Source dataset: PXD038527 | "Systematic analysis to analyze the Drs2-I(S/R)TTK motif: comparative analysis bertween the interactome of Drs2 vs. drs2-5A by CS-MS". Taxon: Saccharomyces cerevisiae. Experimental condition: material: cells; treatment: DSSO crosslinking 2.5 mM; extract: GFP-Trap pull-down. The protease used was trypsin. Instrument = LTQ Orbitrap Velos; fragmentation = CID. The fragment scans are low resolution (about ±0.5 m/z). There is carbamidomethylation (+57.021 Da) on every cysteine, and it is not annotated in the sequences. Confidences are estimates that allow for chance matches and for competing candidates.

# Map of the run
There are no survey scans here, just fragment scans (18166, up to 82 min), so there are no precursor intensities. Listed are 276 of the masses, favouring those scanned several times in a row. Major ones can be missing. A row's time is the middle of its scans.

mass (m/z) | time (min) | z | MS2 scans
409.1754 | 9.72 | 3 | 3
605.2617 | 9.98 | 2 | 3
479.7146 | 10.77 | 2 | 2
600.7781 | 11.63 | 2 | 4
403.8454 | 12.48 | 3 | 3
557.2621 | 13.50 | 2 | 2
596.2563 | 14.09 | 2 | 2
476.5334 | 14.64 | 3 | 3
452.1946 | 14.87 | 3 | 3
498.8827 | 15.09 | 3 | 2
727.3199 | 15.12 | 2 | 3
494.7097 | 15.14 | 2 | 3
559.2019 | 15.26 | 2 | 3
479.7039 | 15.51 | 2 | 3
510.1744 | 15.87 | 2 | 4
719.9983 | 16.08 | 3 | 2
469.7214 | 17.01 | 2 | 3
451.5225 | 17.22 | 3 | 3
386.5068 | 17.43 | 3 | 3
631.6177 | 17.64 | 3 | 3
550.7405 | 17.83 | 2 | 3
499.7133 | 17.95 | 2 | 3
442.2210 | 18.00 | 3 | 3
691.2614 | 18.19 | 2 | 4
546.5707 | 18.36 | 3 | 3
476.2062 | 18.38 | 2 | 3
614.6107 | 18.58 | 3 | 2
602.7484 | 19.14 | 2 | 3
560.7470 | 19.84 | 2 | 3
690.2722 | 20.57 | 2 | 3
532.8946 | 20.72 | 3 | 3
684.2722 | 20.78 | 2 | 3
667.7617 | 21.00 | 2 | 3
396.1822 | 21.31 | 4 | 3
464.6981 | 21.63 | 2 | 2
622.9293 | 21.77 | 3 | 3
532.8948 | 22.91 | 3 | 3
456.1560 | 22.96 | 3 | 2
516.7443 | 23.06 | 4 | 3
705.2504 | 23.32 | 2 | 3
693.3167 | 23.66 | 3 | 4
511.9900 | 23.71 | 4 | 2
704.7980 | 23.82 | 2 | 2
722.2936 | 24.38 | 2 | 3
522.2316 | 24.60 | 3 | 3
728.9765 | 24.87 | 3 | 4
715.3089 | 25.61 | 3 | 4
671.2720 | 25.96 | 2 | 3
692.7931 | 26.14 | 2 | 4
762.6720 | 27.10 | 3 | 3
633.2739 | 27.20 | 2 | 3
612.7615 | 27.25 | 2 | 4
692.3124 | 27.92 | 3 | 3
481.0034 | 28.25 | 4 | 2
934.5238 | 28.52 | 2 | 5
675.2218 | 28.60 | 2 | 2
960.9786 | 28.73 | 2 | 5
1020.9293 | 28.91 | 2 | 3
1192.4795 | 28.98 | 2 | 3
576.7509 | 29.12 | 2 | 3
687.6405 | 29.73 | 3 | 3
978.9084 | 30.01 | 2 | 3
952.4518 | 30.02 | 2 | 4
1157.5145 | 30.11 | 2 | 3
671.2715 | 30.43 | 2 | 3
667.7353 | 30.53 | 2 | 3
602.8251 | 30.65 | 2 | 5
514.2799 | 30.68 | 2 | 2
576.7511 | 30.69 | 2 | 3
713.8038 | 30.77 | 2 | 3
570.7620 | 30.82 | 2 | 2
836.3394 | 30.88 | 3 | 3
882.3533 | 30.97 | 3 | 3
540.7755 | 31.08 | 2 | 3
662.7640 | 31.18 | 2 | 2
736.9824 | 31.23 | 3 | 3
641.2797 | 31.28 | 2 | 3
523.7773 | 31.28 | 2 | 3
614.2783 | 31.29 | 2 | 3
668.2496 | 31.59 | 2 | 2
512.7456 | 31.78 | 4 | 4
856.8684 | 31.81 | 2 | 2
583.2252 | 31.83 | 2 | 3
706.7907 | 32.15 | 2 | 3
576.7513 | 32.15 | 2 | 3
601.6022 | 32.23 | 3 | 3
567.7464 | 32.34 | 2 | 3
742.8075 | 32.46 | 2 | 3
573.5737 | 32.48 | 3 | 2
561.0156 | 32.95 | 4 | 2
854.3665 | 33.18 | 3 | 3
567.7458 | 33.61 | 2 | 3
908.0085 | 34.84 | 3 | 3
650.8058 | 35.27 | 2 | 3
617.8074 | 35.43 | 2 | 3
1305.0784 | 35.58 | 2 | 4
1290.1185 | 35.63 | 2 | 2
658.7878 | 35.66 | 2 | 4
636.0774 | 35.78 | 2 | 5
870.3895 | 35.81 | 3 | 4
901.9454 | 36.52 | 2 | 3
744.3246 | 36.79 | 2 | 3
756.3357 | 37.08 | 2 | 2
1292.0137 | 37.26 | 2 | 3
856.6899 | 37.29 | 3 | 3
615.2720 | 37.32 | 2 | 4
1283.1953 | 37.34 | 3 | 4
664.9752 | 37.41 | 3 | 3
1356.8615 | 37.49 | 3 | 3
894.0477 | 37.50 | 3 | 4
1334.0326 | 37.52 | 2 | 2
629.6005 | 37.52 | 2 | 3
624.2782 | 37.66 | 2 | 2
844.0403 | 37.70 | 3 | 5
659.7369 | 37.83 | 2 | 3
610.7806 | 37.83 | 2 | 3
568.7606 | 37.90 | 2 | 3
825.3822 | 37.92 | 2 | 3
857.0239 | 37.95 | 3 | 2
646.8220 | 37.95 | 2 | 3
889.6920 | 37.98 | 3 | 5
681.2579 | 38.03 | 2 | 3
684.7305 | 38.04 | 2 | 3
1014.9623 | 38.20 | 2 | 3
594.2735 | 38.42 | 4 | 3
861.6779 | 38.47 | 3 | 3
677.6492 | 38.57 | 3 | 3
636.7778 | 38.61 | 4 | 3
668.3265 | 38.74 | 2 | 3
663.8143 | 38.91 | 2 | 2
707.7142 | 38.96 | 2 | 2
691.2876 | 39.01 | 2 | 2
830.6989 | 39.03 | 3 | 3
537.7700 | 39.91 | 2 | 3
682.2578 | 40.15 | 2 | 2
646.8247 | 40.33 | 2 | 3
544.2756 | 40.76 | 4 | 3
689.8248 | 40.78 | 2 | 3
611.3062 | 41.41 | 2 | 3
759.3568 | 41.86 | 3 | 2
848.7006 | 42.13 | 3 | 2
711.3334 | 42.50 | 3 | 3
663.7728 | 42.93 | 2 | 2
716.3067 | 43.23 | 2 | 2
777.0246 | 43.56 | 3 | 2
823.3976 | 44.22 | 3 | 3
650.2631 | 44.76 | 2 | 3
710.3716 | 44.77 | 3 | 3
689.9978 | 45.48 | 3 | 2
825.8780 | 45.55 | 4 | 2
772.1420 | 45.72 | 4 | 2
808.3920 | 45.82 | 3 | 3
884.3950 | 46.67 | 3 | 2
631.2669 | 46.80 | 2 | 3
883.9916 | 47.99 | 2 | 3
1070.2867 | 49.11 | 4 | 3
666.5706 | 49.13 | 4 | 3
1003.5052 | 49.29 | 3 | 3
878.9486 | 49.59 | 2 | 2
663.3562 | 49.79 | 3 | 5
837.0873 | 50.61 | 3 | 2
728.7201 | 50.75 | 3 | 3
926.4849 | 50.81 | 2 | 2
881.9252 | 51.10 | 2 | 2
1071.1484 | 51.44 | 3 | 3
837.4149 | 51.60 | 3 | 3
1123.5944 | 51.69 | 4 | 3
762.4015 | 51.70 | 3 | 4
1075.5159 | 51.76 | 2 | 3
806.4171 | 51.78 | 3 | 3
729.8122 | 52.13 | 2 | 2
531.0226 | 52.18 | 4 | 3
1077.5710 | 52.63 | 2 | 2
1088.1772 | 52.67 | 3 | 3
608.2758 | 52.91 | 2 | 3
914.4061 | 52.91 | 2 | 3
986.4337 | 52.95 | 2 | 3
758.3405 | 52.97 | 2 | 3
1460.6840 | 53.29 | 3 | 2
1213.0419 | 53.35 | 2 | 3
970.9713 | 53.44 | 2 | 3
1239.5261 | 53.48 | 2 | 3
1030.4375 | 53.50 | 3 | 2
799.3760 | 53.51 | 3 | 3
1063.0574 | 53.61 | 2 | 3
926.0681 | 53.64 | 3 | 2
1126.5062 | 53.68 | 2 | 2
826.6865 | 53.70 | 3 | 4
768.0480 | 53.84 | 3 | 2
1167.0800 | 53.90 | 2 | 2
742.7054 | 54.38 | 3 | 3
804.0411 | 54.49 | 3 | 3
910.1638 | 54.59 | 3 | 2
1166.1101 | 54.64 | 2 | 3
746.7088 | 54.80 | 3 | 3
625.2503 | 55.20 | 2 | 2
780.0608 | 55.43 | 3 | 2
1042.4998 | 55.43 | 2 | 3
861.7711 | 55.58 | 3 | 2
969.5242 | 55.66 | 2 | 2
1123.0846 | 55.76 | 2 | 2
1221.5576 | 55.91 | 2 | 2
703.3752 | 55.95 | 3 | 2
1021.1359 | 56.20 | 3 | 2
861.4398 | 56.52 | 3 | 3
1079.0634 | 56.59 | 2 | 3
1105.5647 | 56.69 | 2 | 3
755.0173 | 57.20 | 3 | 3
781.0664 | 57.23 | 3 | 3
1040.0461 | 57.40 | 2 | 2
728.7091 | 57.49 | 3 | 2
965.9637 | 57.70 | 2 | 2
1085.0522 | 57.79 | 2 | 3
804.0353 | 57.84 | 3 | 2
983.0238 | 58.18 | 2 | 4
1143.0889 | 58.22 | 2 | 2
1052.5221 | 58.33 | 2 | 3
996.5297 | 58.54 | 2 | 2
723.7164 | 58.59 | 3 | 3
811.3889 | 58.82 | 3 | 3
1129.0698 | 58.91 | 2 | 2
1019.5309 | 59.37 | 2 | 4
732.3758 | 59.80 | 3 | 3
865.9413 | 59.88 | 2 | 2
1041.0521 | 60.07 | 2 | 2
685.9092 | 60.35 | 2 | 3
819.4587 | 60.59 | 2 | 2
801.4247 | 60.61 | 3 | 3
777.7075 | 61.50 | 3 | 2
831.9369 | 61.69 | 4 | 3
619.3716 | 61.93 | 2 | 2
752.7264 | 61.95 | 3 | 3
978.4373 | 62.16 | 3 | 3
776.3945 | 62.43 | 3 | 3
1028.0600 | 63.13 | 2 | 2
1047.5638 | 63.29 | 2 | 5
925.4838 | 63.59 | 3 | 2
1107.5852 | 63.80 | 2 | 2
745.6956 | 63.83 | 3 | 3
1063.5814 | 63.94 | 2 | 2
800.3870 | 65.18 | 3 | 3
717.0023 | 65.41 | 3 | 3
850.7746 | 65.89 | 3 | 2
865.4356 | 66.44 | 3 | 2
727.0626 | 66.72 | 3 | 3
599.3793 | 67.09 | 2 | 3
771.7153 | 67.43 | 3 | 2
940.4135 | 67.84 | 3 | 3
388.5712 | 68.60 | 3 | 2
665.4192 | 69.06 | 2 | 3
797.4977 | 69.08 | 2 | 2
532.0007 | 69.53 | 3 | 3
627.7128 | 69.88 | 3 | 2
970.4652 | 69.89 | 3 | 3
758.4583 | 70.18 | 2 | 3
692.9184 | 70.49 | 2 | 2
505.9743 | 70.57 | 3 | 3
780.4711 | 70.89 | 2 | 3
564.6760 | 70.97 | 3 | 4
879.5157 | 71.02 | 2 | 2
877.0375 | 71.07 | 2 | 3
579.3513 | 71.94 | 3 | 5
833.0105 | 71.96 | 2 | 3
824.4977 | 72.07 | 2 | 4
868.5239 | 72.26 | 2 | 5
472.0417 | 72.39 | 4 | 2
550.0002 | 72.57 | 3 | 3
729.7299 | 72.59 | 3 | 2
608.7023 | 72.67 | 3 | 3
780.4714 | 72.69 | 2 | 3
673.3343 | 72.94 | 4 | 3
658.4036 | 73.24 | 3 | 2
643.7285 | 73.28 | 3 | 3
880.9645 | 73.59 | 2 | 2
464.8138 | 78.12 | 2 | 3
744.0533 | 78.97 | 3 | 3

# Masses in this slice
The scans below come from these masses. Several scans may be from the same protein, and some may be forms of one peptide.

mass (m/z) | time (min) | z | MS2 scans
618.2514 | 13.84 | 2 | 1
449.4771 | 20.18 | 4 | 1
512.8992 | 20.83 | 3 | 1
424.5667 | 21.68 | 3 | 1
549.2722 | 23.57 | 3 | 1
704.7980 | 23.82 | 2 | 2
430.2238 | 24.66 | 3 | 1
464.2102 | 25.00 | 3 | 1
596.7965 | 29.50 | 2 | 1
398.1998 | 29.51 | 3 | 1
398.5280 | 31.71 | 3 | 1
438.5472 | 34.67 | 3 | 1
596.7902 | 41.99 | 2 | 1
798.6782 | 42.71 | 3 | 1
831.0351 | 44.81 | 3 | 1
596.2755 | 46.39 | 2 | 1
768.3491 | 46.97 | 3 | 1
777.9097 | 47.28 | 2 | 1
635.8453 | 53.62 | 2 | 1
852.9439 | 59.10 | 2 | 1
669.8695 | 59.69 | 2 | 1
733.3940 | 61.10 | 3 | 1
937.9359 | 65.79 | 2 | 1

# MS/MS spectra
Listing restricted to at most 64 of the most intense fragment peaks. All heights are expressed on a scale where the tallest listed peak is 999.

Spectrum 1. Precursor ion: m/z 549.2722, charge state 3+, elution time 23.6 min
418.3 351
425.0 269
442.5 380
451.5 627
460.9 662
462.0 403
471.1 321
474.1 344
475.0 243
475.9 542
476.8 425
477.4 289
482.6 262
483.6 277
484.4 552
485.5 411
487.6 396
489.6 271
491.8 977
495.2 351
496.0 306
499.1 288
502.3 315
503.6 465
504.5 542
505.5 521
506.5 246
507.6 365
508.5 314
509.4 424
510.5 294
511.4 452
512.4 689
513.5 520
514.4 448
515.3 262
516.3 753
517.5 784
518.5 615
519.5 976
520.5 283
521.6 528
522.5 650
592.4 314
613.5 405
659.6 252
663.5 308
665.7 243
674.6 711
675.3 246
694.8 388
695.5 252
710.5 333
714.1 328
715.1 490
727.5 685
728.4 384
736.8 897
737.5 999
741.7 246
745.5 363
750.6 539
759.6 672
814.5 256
Fragment ions: b10++ (517.5), y6+ (727.5), y14++ (759.6), y8++ (451.5), y4+ (484.4), y5+ (613.5), y13++ (694.8), y6+ M+1 (728.4), y7+ (814.5), y12++ (659.6)
Suggested sequence: KEASLTDSSNESLHK
Match confidence: almost certain, 99%
From: Resistance to glucose repression protein 1 (REG1, Q00816)

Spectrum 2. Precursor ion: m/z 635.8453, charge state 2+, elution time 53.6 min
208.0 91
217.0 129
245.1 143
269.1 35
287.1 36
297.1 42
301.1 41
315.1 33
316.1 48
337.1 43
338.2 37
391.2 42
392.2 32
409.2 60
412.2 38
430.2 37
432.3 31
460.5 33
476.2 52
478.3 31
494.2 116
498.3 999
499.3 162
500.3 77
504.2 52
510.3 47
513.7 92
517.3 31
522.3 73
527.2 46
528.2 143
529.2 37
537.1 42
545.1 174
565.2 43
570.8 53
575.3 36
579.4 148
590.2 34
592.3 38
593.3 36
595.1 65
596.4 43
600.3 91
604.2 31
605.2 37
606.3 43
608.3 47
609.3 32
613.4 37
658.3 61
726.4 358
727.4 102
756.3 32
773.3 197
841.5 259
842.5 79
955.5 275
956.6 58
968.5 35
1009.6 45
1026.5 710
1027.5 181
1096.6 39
Fragment ions: y4+ (498.3), y9+ (1026.5), y6+ (726.4), y8+ (955.5), y7+ (841.5), b7+ (773.3), y9+ M+1 (1027.5), b5+ (545.1), y4+ M+1 (499.3), y10++ (579.4), b2+ (245.1), b5-NH3+ (528.2), a2+ (217.0), y6+ M+1 (727.4), y9++ (513.7), y7+ M+1 (842.5), b6+ (658.3), y8+ M+1 (956.6), b3+ (316.1), b5-H2O+ (527.2), b10+ (1096.6), b4-H2O+ (412.2), b4+ (430.2), y5+ (613.4), b5-NH3+ M+1 (529.2), b7-NH3+ (756.3), y8++ (478.3)
Suggested sequence: IMANDIDPLLR
Match confidence: almost certain, 99%
From: Protein EMP46 (EMP46, Q12396)

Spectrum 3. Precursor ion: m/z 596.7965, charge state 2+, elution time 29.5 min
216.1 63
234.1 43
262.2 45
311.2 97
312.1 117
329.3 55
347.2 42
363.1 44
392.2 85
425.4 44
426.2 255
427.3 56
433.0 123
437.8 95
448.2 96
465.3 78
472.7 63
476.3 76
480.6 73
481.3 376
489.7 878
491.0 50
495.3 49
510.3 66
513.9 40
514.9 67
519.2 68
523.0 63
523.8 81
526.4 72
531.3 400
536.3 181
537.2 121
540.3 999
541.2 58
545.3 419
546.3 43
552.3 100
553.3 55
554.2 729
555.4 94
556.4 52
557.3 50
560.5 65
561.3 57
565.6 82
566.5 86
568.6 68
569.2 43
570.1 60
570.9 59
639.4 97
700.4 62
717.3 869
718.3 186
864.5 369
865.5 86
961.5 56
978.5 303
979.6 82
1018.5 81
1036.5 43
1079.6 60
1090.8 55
Fragment ions: y8++ (540.3), y7++ (489.7), y5+ (717.3), y4+ (554.2), y8-H2O++ (531.3), y6+ (864.5), y7+ (978.5), y3+ (426.2), y5+ M+1 (718.3), y4-H2O+ (536.3), y6++ (433.0), y2+ or b3-NH3+ (312.1), b5+ (639.4), b3-H2O+ (311.2), a4+ (448.2), y4+ M+1 (555.4), y6+ M+1 (865.5), y7+ M+1 (979.6), b8+ (1018.5), b4+ (476.3), y8+ (1079.6), y7-NH3+ (961.5), y3+ M+1 (427.3), b3+ (329.3)
Suggested sequence: ITNFYQNHR
Match confidence: almost certain, 99%
From: Phospholipid-transporting ATPase accessory subunit CDC50 (CDC50, P25656)

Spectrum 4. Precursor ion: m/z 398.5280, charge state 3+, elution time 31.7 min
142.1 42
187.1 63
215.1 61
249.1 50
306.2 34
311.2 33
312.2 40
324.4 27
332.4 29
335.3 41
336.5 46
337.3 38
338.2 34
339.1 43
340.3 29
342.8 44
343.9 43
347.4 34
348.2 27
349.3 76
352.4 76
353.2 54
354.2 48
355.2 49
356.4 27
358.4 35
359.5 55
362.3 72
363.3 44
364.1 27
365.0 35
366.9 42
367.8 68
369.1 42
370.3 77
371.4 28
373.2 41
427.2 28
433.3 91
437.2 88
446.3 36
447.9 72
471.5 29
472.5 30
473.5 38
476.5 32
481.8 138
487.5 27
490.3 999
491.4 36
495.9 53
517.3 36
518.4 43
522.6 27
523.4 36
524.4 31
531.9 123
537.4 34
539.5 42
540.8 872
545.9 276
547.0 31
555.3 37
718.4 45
Fragment ions: y7++ (490.3), y8++ (540.8), y8-H2O++ (531.9), y6++ (433.3), b2+ (215.1), y5+ (718.4), y4+ (555.3), y3+ (427.2)
Suggested sequence: ITNFYQN(deam)HR
Match confidence: highly likely, 95%
Alternatives: ITNFYQ(deam)NHR (less likely, 5%)
The site of the modification is ambiguous.
From: Phospholipid-transporting ATPase accessory subunit CDC50 (CDC50, P25656)

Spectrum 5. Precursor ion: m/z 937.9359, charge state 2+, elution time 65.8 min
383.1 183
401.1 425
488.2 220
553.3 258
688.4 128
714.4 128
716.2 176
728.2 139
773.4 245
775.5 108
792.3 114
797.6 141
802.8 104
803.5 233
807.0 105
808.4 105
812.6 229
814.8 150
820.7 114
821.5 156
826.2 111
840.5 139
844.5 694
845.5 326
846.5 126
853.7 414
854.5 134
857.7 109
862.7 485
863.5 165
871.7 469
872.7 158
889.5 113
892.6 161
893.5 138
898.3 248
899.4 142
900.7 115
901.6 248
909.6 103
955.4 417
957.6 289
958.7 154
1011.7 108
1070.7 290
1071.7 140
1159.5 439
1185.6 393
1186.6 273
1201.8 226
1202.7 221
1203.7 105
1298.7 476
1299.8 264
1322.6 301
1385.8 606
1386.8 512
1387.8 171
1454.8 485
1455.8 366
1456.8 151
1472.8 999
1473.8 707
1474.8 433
Fragment ions: y9+ (1159.5), y7+ (955.4), y10+ (1322.6), b5+ (553.3), b7+ (773.4), b6+ (716.2), a6+ (688.4), y6+ (792.3)
Suggested sequence: (pyro)-QITQVYGFYEECLNK
Match confidence: highly likely, 90%
From: Serine/threonine-protein phosphatase PP1-1 (SIT4, P20604)

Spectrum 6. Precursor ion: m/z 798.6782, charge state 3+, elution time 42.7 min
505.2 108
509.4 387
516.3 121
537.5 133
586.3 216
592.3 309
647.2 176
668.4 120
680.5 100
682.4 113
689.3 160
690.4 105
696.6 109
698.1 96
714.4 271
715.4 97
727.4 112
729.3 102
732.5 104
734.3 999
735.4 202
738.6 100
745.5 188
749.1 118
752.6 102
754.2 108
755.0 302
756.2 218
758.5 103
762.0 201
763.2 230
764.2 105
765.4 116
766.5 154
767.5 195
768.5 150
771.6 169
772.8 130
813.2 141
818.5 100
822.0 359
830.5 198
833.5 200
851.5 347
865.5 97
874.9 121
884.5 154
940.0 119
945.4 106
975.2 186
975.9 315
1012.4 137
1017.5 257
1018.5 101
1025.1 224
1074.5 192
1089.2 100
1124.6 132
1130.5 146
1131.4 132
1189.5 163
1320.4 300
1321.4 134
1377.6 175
Fragment ions: y7+ (734.3), y10++ (509.4), b16-H2O++ (822.0), b12+ or y13+ (1320.4), y10+ (1017.5), b20++ (1025.1), b11-H2O++ (586.3), y7+ M+1 (735.4), y8+ (833.5), y11+ or b10+ (1074.5), y6+ (647.2), b13+ (1377.6), b11+ (1189.5), b13++ (689.3), b8-NH3+ (813.2), b22++ (1124.6), y5+ (516.3), b18++ (940.0), b9+ or y18-H2O++ (945.4), y10+ M+1 (1018.5), b17-H2O++ (865.5), b7-H2O+ (698.1)
Suggested sequence: ISGNDNDNDEDMGPSVSMAVQAK
Match confidence: highly likely, 90%
From: Resistance to glucose repression protein 1 (REG1, Q00816)

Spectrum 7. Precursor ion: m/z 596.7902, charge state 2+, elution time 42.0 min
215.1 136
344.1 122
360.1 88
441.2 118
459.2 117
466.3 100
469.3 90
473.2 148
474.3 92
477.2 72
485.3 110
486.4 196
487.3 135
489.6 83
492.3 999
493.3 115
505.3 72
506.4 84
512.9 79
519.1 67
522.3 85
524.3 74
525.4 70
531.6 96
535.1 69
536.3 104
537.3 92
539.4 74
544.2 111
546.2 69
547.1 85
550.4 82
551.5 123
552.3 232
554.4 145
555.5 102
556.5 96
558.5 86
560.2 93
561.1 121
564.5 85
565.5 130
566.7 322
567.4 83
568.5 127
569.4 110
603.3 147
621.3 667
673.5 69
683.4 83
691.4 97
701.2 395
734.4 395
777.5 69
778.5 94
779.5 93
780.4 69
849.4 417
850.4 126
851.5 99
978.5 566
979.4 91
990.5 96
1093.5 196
Fragment ions: y4+ (492.3), y5+ (621.3), y8+ (978.5), y7+ (849.4), b6+ (701.2), y6+ (734.4), y9+ (1093.5), y5-H2O+ (603.3), b2+ (215.1), y7+ M+1 (850.4), b3+ (344.1), b4-H2O+ (441.2), b4+ (459.2), y4+ M+1 (493.3), y8+ M+1 (979.4)
Suggested sequence: VDEDLEPTFK
Match confidence: almost certain, 99%
From: Serine/threonine-protein phosphatase PP1-1 (SIT4, P20604)

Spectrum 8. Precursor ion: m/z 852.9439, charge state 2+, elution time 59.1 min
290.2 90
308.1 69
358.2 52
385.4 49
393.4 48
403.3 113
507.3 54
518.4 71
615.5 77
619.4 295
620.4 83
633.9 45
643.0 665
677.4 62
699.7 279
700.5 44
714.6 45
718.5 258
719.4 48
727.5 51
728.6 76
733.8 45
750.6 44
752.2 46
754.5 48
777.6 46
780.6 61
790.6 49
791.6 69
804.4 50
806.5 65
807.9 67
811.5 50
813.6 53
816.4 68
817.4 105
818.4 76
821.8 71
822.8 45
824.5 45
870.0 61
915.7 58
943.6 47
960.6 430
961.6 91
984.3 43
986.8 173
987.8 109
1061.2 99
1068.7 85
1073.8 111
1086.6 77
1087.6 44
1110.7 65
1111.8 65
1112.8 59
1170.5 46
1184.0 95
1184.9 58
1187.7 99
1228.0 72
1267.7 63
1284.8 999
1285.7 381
Fragment ions: y11+ (1284.8), y11++ (643.0), y8+ (960.6), y11+ M+1 (1285.7), y5+ (619.4), y12++ (699.7), y6+ (718.5), y3+ (403.3), y9+ (1073.8), y10+ or b11+ (1187.7), y8+ M+1 (961.6), b3-H2O+ (290.2), b10-H2O+ (1068.7), y5+ M+1 (620.4), b10+ (1086.6), b6-NH3+ (615.5), b3+ (308.1), y11-NH3+ (1267.7), b7-H2O+ (727.5), y3-H2O+ (385.4), y6+ M+1 (719.4), a4+ (393.4), y8-NH3+ (943.6), y14++ (824.5), b10+ M+1 (1087.6)
Suggested sequence: GYSLPNLLEVTDQQK
Match confidence: almost certain, 99%
From: Protein EMP46 (EMP46, Q12396)

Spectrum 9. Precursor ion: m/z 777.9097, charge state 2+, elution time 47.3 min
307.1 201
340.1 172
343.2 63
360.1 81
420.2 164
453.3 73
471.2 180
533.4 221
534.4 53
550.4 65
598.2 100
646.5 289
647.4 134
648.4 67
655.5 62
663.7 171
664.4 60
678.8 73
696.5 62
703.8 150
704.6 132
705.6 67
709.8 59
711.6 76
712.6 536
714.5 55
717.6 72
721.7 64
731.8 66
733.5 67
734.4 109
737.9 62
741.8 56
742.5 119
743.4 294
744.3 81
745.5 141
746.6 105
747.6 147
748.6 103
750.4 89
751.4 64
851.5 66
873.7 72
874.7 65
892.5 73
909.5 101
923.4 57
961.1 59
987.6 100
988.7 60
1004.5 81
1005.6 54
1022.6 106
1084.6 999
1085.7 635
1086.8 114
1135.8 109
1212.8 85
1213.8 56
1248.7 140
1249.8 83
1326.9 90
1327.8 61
Fragment ions: y9+ (1084.6), y9+ M+1 (1085.7), y12++ (712.6), y5+ (646.5), y4+ (533.4), y2+ (307.1), b4+ (471.2), y3+ (420.2), y6+ (745.5), b11+ (1248.7), y5+ M+1 (647.4), b10+ (1135.8), b9+ (1022.6), b8+ (909.5), y8+ (987.6), y11+ (1326.9), y10+ (1212.8), b11+ M+1 (1249.8), b9-H2O+ (1004.5), b4-H2O+ (453.3), b8-NH3+ (892.5), y7+ (873.7), b5-H2O+ (550.4), b3+ (343.2), y11+ M+1 (1327.8), y8+ M+1 (988.7), y10+ M+1 (1213.8), y4+ M+1 (534.4)
Suggested sequence: MPNQPNQVLLICK
Match confidence: almost certain, 99%
From: Probable phospholipid-transporting ATPase DNF3 (DNF3, Q12674)

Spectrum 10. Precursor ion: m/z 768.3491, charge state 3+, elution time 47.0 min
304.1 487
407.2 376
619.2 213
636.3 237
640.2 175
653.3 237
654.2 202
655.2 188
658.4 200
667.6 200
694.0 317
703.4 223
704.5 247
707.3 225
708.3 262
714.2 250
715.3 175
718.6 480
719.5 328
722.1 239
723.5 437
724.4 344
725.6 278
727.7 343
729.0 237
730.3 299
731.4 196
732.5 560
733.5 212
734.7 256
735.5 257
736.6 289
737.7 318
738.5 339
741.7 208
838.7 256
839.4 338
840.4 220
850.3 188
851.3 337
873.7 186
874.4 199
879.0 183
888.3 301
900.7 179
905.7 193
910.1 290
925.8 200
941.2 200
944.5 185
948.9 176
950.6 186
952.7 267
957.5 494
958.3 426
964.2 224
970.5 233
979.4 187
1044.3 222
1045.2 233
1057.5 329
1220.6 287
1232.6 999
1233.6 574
Fragment ions: b6+ (718.6), y7+ (839.4), y9+ (1057.5), y18+++ (730.3), y10+ (1220.6), y8+ or b8+ (970.5), y16++ (964.2), y7+ M+1 (840.4), y5+ (619.2), b11-H2O++ or y11-H2O++ (658.4), y11++ or b11++ (667.6), y14++ (850.3)
Suggested sequence: DFNKVNDHLYSMGYNIGCR
Match confidence: almost certain, 99%
From: Trafficking protein particle complex subunit BET3 (BET3, P36149)

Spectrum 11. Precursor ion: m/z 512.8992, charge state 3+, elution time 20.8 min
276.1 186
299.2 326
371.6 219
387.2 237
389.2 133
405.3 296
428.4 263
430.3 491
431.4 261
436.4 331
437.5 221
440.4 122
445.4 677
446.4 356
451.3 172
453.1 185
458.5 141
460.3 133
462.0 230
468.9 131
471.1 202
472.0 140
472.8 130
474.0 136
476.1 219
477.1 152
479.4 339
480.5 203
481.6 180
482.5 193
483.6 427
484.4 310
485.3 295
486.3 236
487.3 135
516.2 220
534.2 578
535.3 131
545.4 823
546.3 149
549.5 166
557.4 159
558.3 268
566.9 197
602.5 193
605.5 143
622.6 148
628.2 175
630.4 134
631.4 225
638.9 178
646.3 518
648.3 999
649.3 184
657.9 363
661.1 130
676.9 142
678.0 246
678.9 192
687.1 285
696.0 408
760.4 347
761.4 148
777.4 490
Fragment ions: y5+ (648.3), b5+ (545.4), b8++ (445.4), y4+ (534.2), b6+ (646.3), b4+ (430.3), y6+ (777.4), b12++ (696.0), b7+ (760.4), b3+ (299.2), y3+ (405.3), y3-H2O+ (387.2), b11++ (631.4), y4-H2O+ (516.2), b10++ (566.9), y2+ (276.1), y5+ M+1 (649.3), b5+ M+1 (546.3), b7+ M+1 (761.4), y6++ (389.2), y4+ M+1 (535.3)
Suggested sequence: KAVMDTNENEEEK
Match confidence: almost certain, 99%
From: Flavin carrier protein 2 (FLC2, P39719)

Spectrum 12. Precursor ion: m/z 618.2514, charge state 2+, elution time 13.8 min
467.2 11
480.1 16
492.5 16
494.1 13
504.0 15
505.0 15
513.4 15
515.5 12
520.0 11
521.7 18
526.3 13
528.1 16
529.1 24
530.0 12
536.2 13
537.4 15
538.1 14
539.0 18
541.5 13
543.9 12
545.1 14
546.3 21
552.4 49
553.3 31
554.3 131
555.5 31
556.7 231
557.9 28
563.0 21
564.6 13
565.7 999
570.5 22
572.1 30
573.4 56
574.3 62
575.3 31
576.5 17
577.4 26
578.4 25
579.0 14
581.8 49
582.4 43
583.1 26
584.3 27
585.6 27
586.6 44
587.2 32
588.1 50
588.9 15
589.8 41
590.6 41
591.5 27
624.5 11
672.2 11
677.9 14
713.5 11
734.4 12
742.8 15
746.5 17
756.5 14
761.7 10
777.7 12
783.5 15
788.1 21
Fragment ions: no ion series assigned
Suggested sequence: no peptide assigned

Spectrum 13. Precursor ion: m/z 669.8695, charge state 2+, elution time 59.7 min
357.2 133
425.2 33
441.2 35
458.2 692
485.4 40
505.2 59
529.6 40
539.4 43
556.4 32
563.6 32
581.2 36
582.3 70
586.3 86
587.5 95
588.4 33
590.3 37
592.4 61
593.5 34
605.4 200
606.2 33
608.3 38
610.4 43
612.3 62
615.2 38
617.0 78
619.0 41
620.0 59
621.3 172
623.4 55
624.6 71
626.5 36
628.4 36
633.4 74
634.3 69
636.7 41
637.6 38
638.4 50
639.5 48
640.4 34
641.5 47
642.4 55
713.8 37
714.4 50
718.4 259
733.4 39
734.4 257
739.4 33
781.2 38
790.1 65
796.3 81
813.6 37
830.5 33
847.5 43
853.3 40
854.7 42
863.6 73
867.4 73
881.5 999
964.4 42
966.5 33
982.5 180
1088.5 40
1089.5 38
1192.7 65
Fragment ions: b7+ (881.5), y4+ (458.2), b6+ (718.4), y6+ (734.4), b5+ (605.4), b8+ (982.5), y5+ (621.3), y3+ (357.2), b10+ (1192.7), y7+ (847.5), y4-NH3+ (441.2), b5+ M+1 (606.2), y7-NH3+ (830.5)
Suggested sequence: YVTQILYTPLQ
Match confidence: almost certain, 99%
From: SNF1 protein kinase subunit beta-3 (GAL83, Q04739)

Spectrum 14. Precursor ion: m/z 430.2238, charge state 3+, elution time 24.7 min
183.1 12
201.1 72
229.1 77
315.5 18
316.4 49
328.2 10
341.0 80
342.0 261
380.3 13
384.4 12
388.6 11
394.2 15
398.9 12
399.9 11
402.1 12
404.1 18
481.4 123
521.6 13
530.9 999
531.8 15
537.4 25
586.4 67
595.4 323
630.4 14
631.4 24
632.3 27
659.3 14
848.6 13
Fragment ions: y10++ (530.9), y11++ (595.4), y9++ (481.4), b2+ (229.1), a2+ (201.1), y11-H2O++ (586.4), b6-H2O+ (537.4)
Suggested sequence: VEVIGGSKDCPK
Match confidence: highly likely, 90%
From: Hydroxyacylglutathione hydrolase, cytoplasmic isozyme (GLO2, Q05584)

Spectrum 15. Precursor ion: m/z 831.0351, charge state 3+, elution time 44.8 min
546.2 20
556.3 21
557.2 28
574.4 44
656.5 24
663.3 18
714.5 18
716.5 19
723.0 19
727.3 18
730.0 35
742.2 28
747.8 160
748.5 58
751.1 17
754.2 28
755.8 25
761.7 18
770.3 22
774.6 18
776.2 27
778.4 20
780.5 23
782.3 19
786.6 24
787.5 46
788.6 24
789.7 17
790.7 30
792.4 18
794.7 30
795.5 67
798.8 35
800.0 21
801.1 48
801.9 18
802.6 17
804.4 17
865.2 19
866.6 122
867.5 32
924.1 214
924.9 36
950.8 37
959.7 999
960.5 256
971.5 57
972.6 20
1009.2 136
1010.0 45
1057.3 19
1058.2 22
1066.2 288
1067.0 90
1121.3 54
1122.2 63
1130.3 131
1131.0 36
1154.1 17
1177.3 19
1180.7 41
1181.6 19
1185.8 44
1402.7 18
Fragment ions: y15++ (959.7), y17++ (1066.2), y14++ (924.1), y18-H2O+++ (747.8), y16++ (1009.2), y18++ (1130.3), y13++ (866.6), b5+ (574.4), b5-NH3+ (557.2), y10++ (656.5), b5-H2O+ (556.3)
Suggested sequence: MTQNVADICFYNENKTEEER
Match confidence: highly likely, 90%
From: ADP-ribosylation factor guanine nucleotide-exchange factor SEC7 (SEC7, P11075)

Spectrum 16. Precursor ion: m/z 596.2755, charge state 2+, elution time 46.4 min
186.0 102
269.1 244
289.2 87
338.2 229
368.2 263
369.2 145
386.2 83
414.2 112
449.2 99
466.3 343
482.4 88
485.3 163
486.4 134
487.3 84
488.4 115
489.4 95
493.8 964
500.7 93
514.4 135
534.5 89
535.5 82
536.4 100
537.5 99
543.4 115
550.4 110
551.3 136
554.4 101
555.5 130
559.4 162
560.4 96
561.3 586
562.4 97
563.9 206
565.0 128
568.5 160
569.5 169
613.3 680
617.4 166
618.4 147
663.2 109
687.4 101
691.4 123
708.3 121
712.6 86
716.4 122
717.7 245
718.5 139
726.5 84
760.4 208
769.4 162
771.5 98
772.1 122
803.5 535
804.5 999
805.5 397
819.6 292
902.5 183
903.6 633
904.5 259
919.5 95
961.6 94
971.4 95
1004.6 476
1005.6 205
Fragment ions: y4+ (613.3), b5-H2O+ (561.3), y3+ (466.3), y2+ (338.2), y5+ (760.4), b6-H2O+ (708.3), b4-H2O+ (414.2), y3-NH3+ (449.2), b5-H2O+ M+1 (562.4), y7+ (961.6), b6+ (726.5)
Suggested sequence: ETSNFFQYR
Match confidence: almost certain, 99%
From: Flavin carrier protein 2 (FLC2, P39719)

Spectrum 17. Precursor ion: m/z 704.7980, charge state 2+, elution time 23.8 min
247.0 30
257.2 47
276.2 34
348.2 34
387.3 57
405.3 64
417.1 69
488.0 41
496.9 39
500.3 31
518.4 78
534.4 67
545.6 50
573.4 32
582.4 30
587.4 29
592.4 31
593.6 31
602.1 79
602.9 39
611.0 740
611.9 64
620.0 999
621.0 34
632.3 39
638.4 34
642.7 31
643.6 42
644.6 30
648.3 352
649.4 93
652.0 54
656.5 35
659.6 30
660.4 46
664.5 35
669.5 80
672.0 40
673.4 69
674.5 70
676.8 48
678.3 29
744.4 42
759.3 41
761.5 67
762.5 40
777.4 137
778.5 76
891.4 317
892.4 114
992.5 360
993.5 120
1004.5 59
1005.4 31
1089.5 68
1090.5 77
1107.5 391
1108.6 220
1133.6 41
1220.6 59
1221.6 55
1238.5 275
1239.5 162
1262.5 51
Relative to scan 11, this peptide measures about 128.09 Da lighter. The peaks in common include that scan's y2+, y3+, y4+, y5+ and y6+. Moved by the same mass: scan 11's b6+ to 518.4 (b5+ here), b7+ to 632.3 (b6+ here).
Fragment ions: y10++ (620.0), y10-H2O++ (611.0), y9+ (1107.5), y8+ (992.5), y5+ (648.3), y7+ (891.4), y10+ (1238.5), y9+ M+1 (1108.6), y10+ M+1 (1239.5), y6+ (777.4), y8+ M+1 (993.5), y7+ M+1 (892.4), y5+ M+1 (649.4), y11++ (669.5), b5+ (518.4), y9-NH3+ (1090.5), y6+ M+1 (778.5), y9-H2O+ (1089.5), b7+ (761.5), y4+ (534.4), y3+ (405.3), y10-H2O+ (1220.6), b9+ (1004.5), y3-H2O+ (387.3), b11+ (1262.5), b7-NH3+ (744.4), y6-H2O+ (759.3), b10+ (1133.6), b7+ M+1 (762.5), y8++ (496.9), b6+ (632.3), y2+ (276.2), b5-H2O+ (500.3), b9+ M+1 (1005.4)
Suggested sequence: AVMDTNENEEEK
Match confidence: almost certain, 99%
From: Flavin carrier protein 2 (FLC2, P39719)

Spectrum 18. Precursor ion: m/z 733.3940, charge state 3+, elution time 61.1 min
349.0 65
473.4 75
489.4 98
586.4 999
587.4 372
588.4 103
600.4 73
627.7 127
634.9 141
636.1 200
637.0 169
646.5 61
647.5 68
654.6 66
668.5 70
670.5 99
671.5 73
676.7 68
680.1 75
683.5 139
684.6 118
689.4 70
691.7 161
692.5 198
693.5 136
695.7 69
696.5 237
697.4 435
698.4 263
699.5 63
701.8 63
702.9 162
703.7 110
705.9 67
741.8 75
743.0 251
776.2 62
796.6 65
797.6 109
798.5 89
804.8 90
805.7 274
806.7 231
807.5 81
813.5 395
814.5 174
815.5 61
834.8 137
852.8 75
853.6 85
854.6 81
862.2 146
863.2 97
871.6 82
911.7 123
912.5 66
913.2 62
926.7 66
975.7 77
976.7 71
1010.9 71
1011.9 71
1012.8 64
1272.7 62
Fragment ions: y5+ (586.4), y5+ M+1 (587.4), y13-H2O++ (696.5), y6-H2O+ (683.5), y4+ (489.4), y7-H2O+ (796.6)
Suggested sequence: AKQSSLSSDVPGKVLDPENVK
Match confidence: less likely, 25%
Alternatives: AAELILSDQDN(deam)VLPKSKEAR (less likely, 15%)

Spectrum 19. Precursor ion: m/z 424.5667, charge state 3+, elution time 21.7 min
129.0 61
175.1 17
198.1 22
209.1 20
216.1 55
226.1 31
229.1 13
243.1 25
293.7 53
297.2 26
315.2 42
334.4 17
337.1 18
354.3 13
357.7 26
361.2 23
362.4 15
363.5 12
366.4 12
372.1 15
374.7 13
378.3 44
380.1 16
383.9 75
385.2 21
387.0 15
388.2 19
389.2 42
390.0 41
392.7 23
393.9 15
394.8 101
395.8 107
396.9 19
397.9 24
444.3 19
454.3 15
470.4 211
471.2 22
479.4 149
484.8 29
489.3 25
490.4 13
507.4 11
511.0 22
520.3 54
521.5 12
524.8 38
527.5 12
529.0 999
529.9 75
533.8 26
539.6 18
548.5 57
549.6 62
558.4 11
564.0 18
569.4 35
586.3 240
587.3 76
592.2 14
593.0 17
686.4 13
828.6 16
Fragment ions: y8++ (529.0), y4+ (586.3), y7-H2O++ (470.4), y7++ (479.4), y9+++ (395.8), y4+ M+1 (587.3), b2+ (216.1), y4++ (293.7), b3+ (315.2), y4-NH3+ (569.4), y5++ (357.7), b3-H2O+ (297.2), y3+ (489.3), y2+ (361.2), b2-H2O+ (198.1)
Suggested sequence: SKVENKPQWR
Match confidence: almost certain, 99%
From: Phospholipid-transporting ATPase accessory subunit CDC50 (CDC50, P25656)

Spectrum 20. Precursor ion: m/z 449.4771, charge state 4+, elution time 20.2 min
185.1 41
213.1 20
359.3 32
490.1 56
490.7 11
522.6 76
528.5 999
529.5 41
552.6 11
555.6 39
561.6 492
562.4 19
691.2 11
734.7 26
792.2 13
Fragment ions: y13+++ (528.5), y14+++ (561.6), y12+++ (490.1), a2+ (185.1), y6++ (359.3), y12++ (734.7), b2+ (213.1)
Suggested sequence: IVDSNYKEENKEQAK
Match confidence: almost certain, 99%
From: Protein SSO1 (SSO1, P32867)

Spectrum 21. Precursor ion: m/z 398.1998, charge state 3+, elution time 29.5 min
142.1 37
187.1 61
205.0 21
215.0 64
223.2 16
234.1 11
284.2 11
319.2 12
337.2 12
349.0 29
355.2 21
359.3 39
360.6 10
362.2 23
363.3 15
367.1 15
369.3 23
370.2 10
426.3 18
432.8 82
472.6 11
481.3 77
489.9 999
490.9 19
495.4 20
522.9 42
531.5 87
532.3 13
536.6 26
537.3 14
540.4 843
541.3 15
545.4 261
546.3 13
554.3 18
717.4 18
The same neutral mass as scan 3, in a different charge state and at about the same time. Shared peaks include scan 3's y6++, y7++ and y8++.
Fragment ions: y7++ (489.9), y8++ (540.4), y8-H2O++ (531.5), y6++ (432.8), b2+ (215.0), a2+ (187.1), y5++ (359.3)
Suggested sequence: ITNFYQNHR
Match confidence: almost certain, 99%
From: Phospholipid-transporting ATPase accessory subunit CDC50 (CDC50, P25656)

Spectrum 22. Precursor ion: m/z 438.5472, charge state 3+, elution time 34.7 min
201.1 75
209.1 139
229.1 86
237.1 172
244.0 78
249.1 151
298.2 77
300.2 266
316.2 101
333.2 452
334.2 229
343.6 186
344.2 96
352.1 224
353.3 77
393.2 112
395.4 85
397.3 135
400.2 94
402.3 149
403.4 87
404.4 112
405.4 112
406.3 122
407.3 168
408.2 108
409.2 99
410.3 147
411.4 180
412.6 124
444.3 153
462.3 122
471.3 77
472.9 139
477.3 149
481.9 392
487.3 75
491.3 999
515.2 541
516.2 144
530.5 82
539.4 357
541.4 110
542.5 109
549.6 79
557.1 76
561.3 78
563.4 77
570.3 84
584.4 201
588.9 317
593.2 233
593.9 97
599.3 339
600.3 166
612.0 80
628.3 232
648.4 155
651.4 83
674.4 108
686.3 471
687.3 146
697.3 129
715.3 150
Fragment ions: b8++ (491.3), b4+ (515.2), y5+ (686.3), y2+ (333.2), y7++ (481.9), y8++ (539.4), y4+ (599.3), y9++ (588.9), b5+ (628.3), b3+ (352.1), b9++ (584.4), y5++ (343.6), b2+ (237.1), y4+ M+1 (600.3), b6+ (715.3), y5+ M+1 (687.3), b4+ M+1 (516.2), a2+ (209.1), b6-H2O+ (697.3), y3+ (462.3), y6++ (400.2), b3+ M+1 (353.3), a4+ (487.3)
Suggested sequence: HVDYLSHEWK
Match confidence: almost certain, 99%
From: Resistance to glucose repression protein 1 (REG1, Q00816)

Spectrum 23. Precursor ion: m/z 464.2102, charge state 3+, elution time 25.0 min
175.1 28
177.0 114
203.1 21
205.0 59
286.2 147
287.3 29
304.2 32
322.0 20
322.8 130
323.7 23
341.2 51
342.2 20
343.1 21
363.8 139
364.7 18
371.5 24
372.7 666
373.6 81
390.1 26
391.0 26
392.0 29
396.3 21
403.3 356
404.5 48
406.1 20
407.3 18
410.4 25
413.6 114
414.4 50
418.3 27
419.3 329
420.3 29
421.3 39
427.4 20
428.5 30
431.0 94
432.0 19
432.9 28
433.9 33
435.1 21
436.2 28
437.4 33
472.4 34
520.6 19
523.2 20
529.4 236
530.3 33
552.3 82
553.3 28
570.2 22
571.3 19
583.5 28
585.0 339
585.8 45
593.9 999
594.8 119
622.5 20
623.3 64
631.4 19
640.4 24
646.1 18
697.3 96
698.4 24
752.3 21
Fragment ions: y10++ (593.9), y10-H2O++ (585.0), y4+ (419.3), y9++ (529.4), a2+ (177.0), b4-NH3+ (431.0), b2+ (205.0), y8++ (472.4), y4+ M+1 (420.3), b4-NH3+ M+1 (432.0)
Suggested sequence: GFENCHINNASK
Match confidence: highly likely, 95%
From: Resistance to glucose repression protein 1 (REG1, Q00816)

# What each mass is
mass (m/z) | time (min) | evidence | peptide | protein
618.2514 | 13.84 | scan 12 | unknown | -
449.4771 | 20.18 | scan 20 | IVDSNYKEENKEQAK | SSO1
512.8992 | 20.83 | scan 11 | KAVMDTNENEEEK | FLC2
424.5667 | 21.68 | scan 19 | SKVENKPQWR | CDC50
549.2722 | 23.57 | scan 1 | KEASLTDSSNESLHK | REG1
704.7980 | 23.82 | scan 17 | AVMDTNENEEEK | FLC2
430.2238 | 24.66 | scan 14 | VEVIGGSKDCPK | GLO2
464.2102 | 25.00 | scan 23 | GFENCHINNASK | REG1
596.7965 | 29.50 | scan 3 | ITNFYQNHR | CDC50
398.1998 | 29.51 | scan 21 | ITNFYQNHR | CDC50
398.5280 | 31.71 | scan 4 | ITNFYQN(deam)HR (site uncertain) | CDC50
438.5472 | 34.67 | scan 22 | HVDYLSHEWK | REG1
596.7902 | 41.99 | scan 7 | VDEDLEPTFK | SIT4
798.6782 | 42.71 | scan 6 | ISGNDNDNDEDMGPSVSMAVQAK | REG1
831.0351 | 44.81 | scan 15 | MTQNVADICFYNENKTEEER | SEC7
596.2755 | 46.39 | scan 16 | ETSNFFQYR | FLC2
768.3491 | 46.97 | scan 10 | DFNKVNDHLYSMGYNIGCR | BET3
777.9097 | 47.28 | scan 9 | MPNQPNQVLLICK | DNF3
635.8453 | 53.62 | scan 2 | IMANDIDPLLR | EMP46
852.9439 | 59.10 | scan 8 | GYSLPNLLEVTDQQK | EMP46
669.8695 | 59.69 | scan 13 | YVTQILYTPLQ | GAL83
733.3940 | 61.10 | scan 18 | AKQSSLSSDVPGKVLDPENVK (only a guess) | -
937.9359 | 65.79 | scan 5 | (pyro)-QITQVYGFYEECLNK | SIT4

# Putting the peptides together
- Scans 1, 6, 22 and 23: 4 peptides of Resistance to glucose repression protein 1 (REG1, Q00816). These scans cover residues 36-58, 157-166, 944-955 and 969-983 of its 1014 residues.
- Scans 2 and 8: 2 peptides of Protein EMP46 (EMP46, Q12396). These scans cover residues 59-73 and 330-340 of its 444 residues.
- Scans 3, 4, 19 and 21: 2 peptides of Phospholipid-transporting ATPase accessory subunit CDC50 (CDC50, P25656). These scans cover residues 103-112 and 143-151 of its 391 residues.
- Scans 5 and 7: 2 peptides of Serine/threonine-protein phosphatase PP1-1 (SIT4, P20604). These scans cover residues 119-133 and 276-285 of its 311 residues.
- Scans 11, 16 and 17: 3 peptides of Flavin carrier protein 2 (FLC2, P39719). These scans cover residues 385-393 and 650-662 of its 783 residues.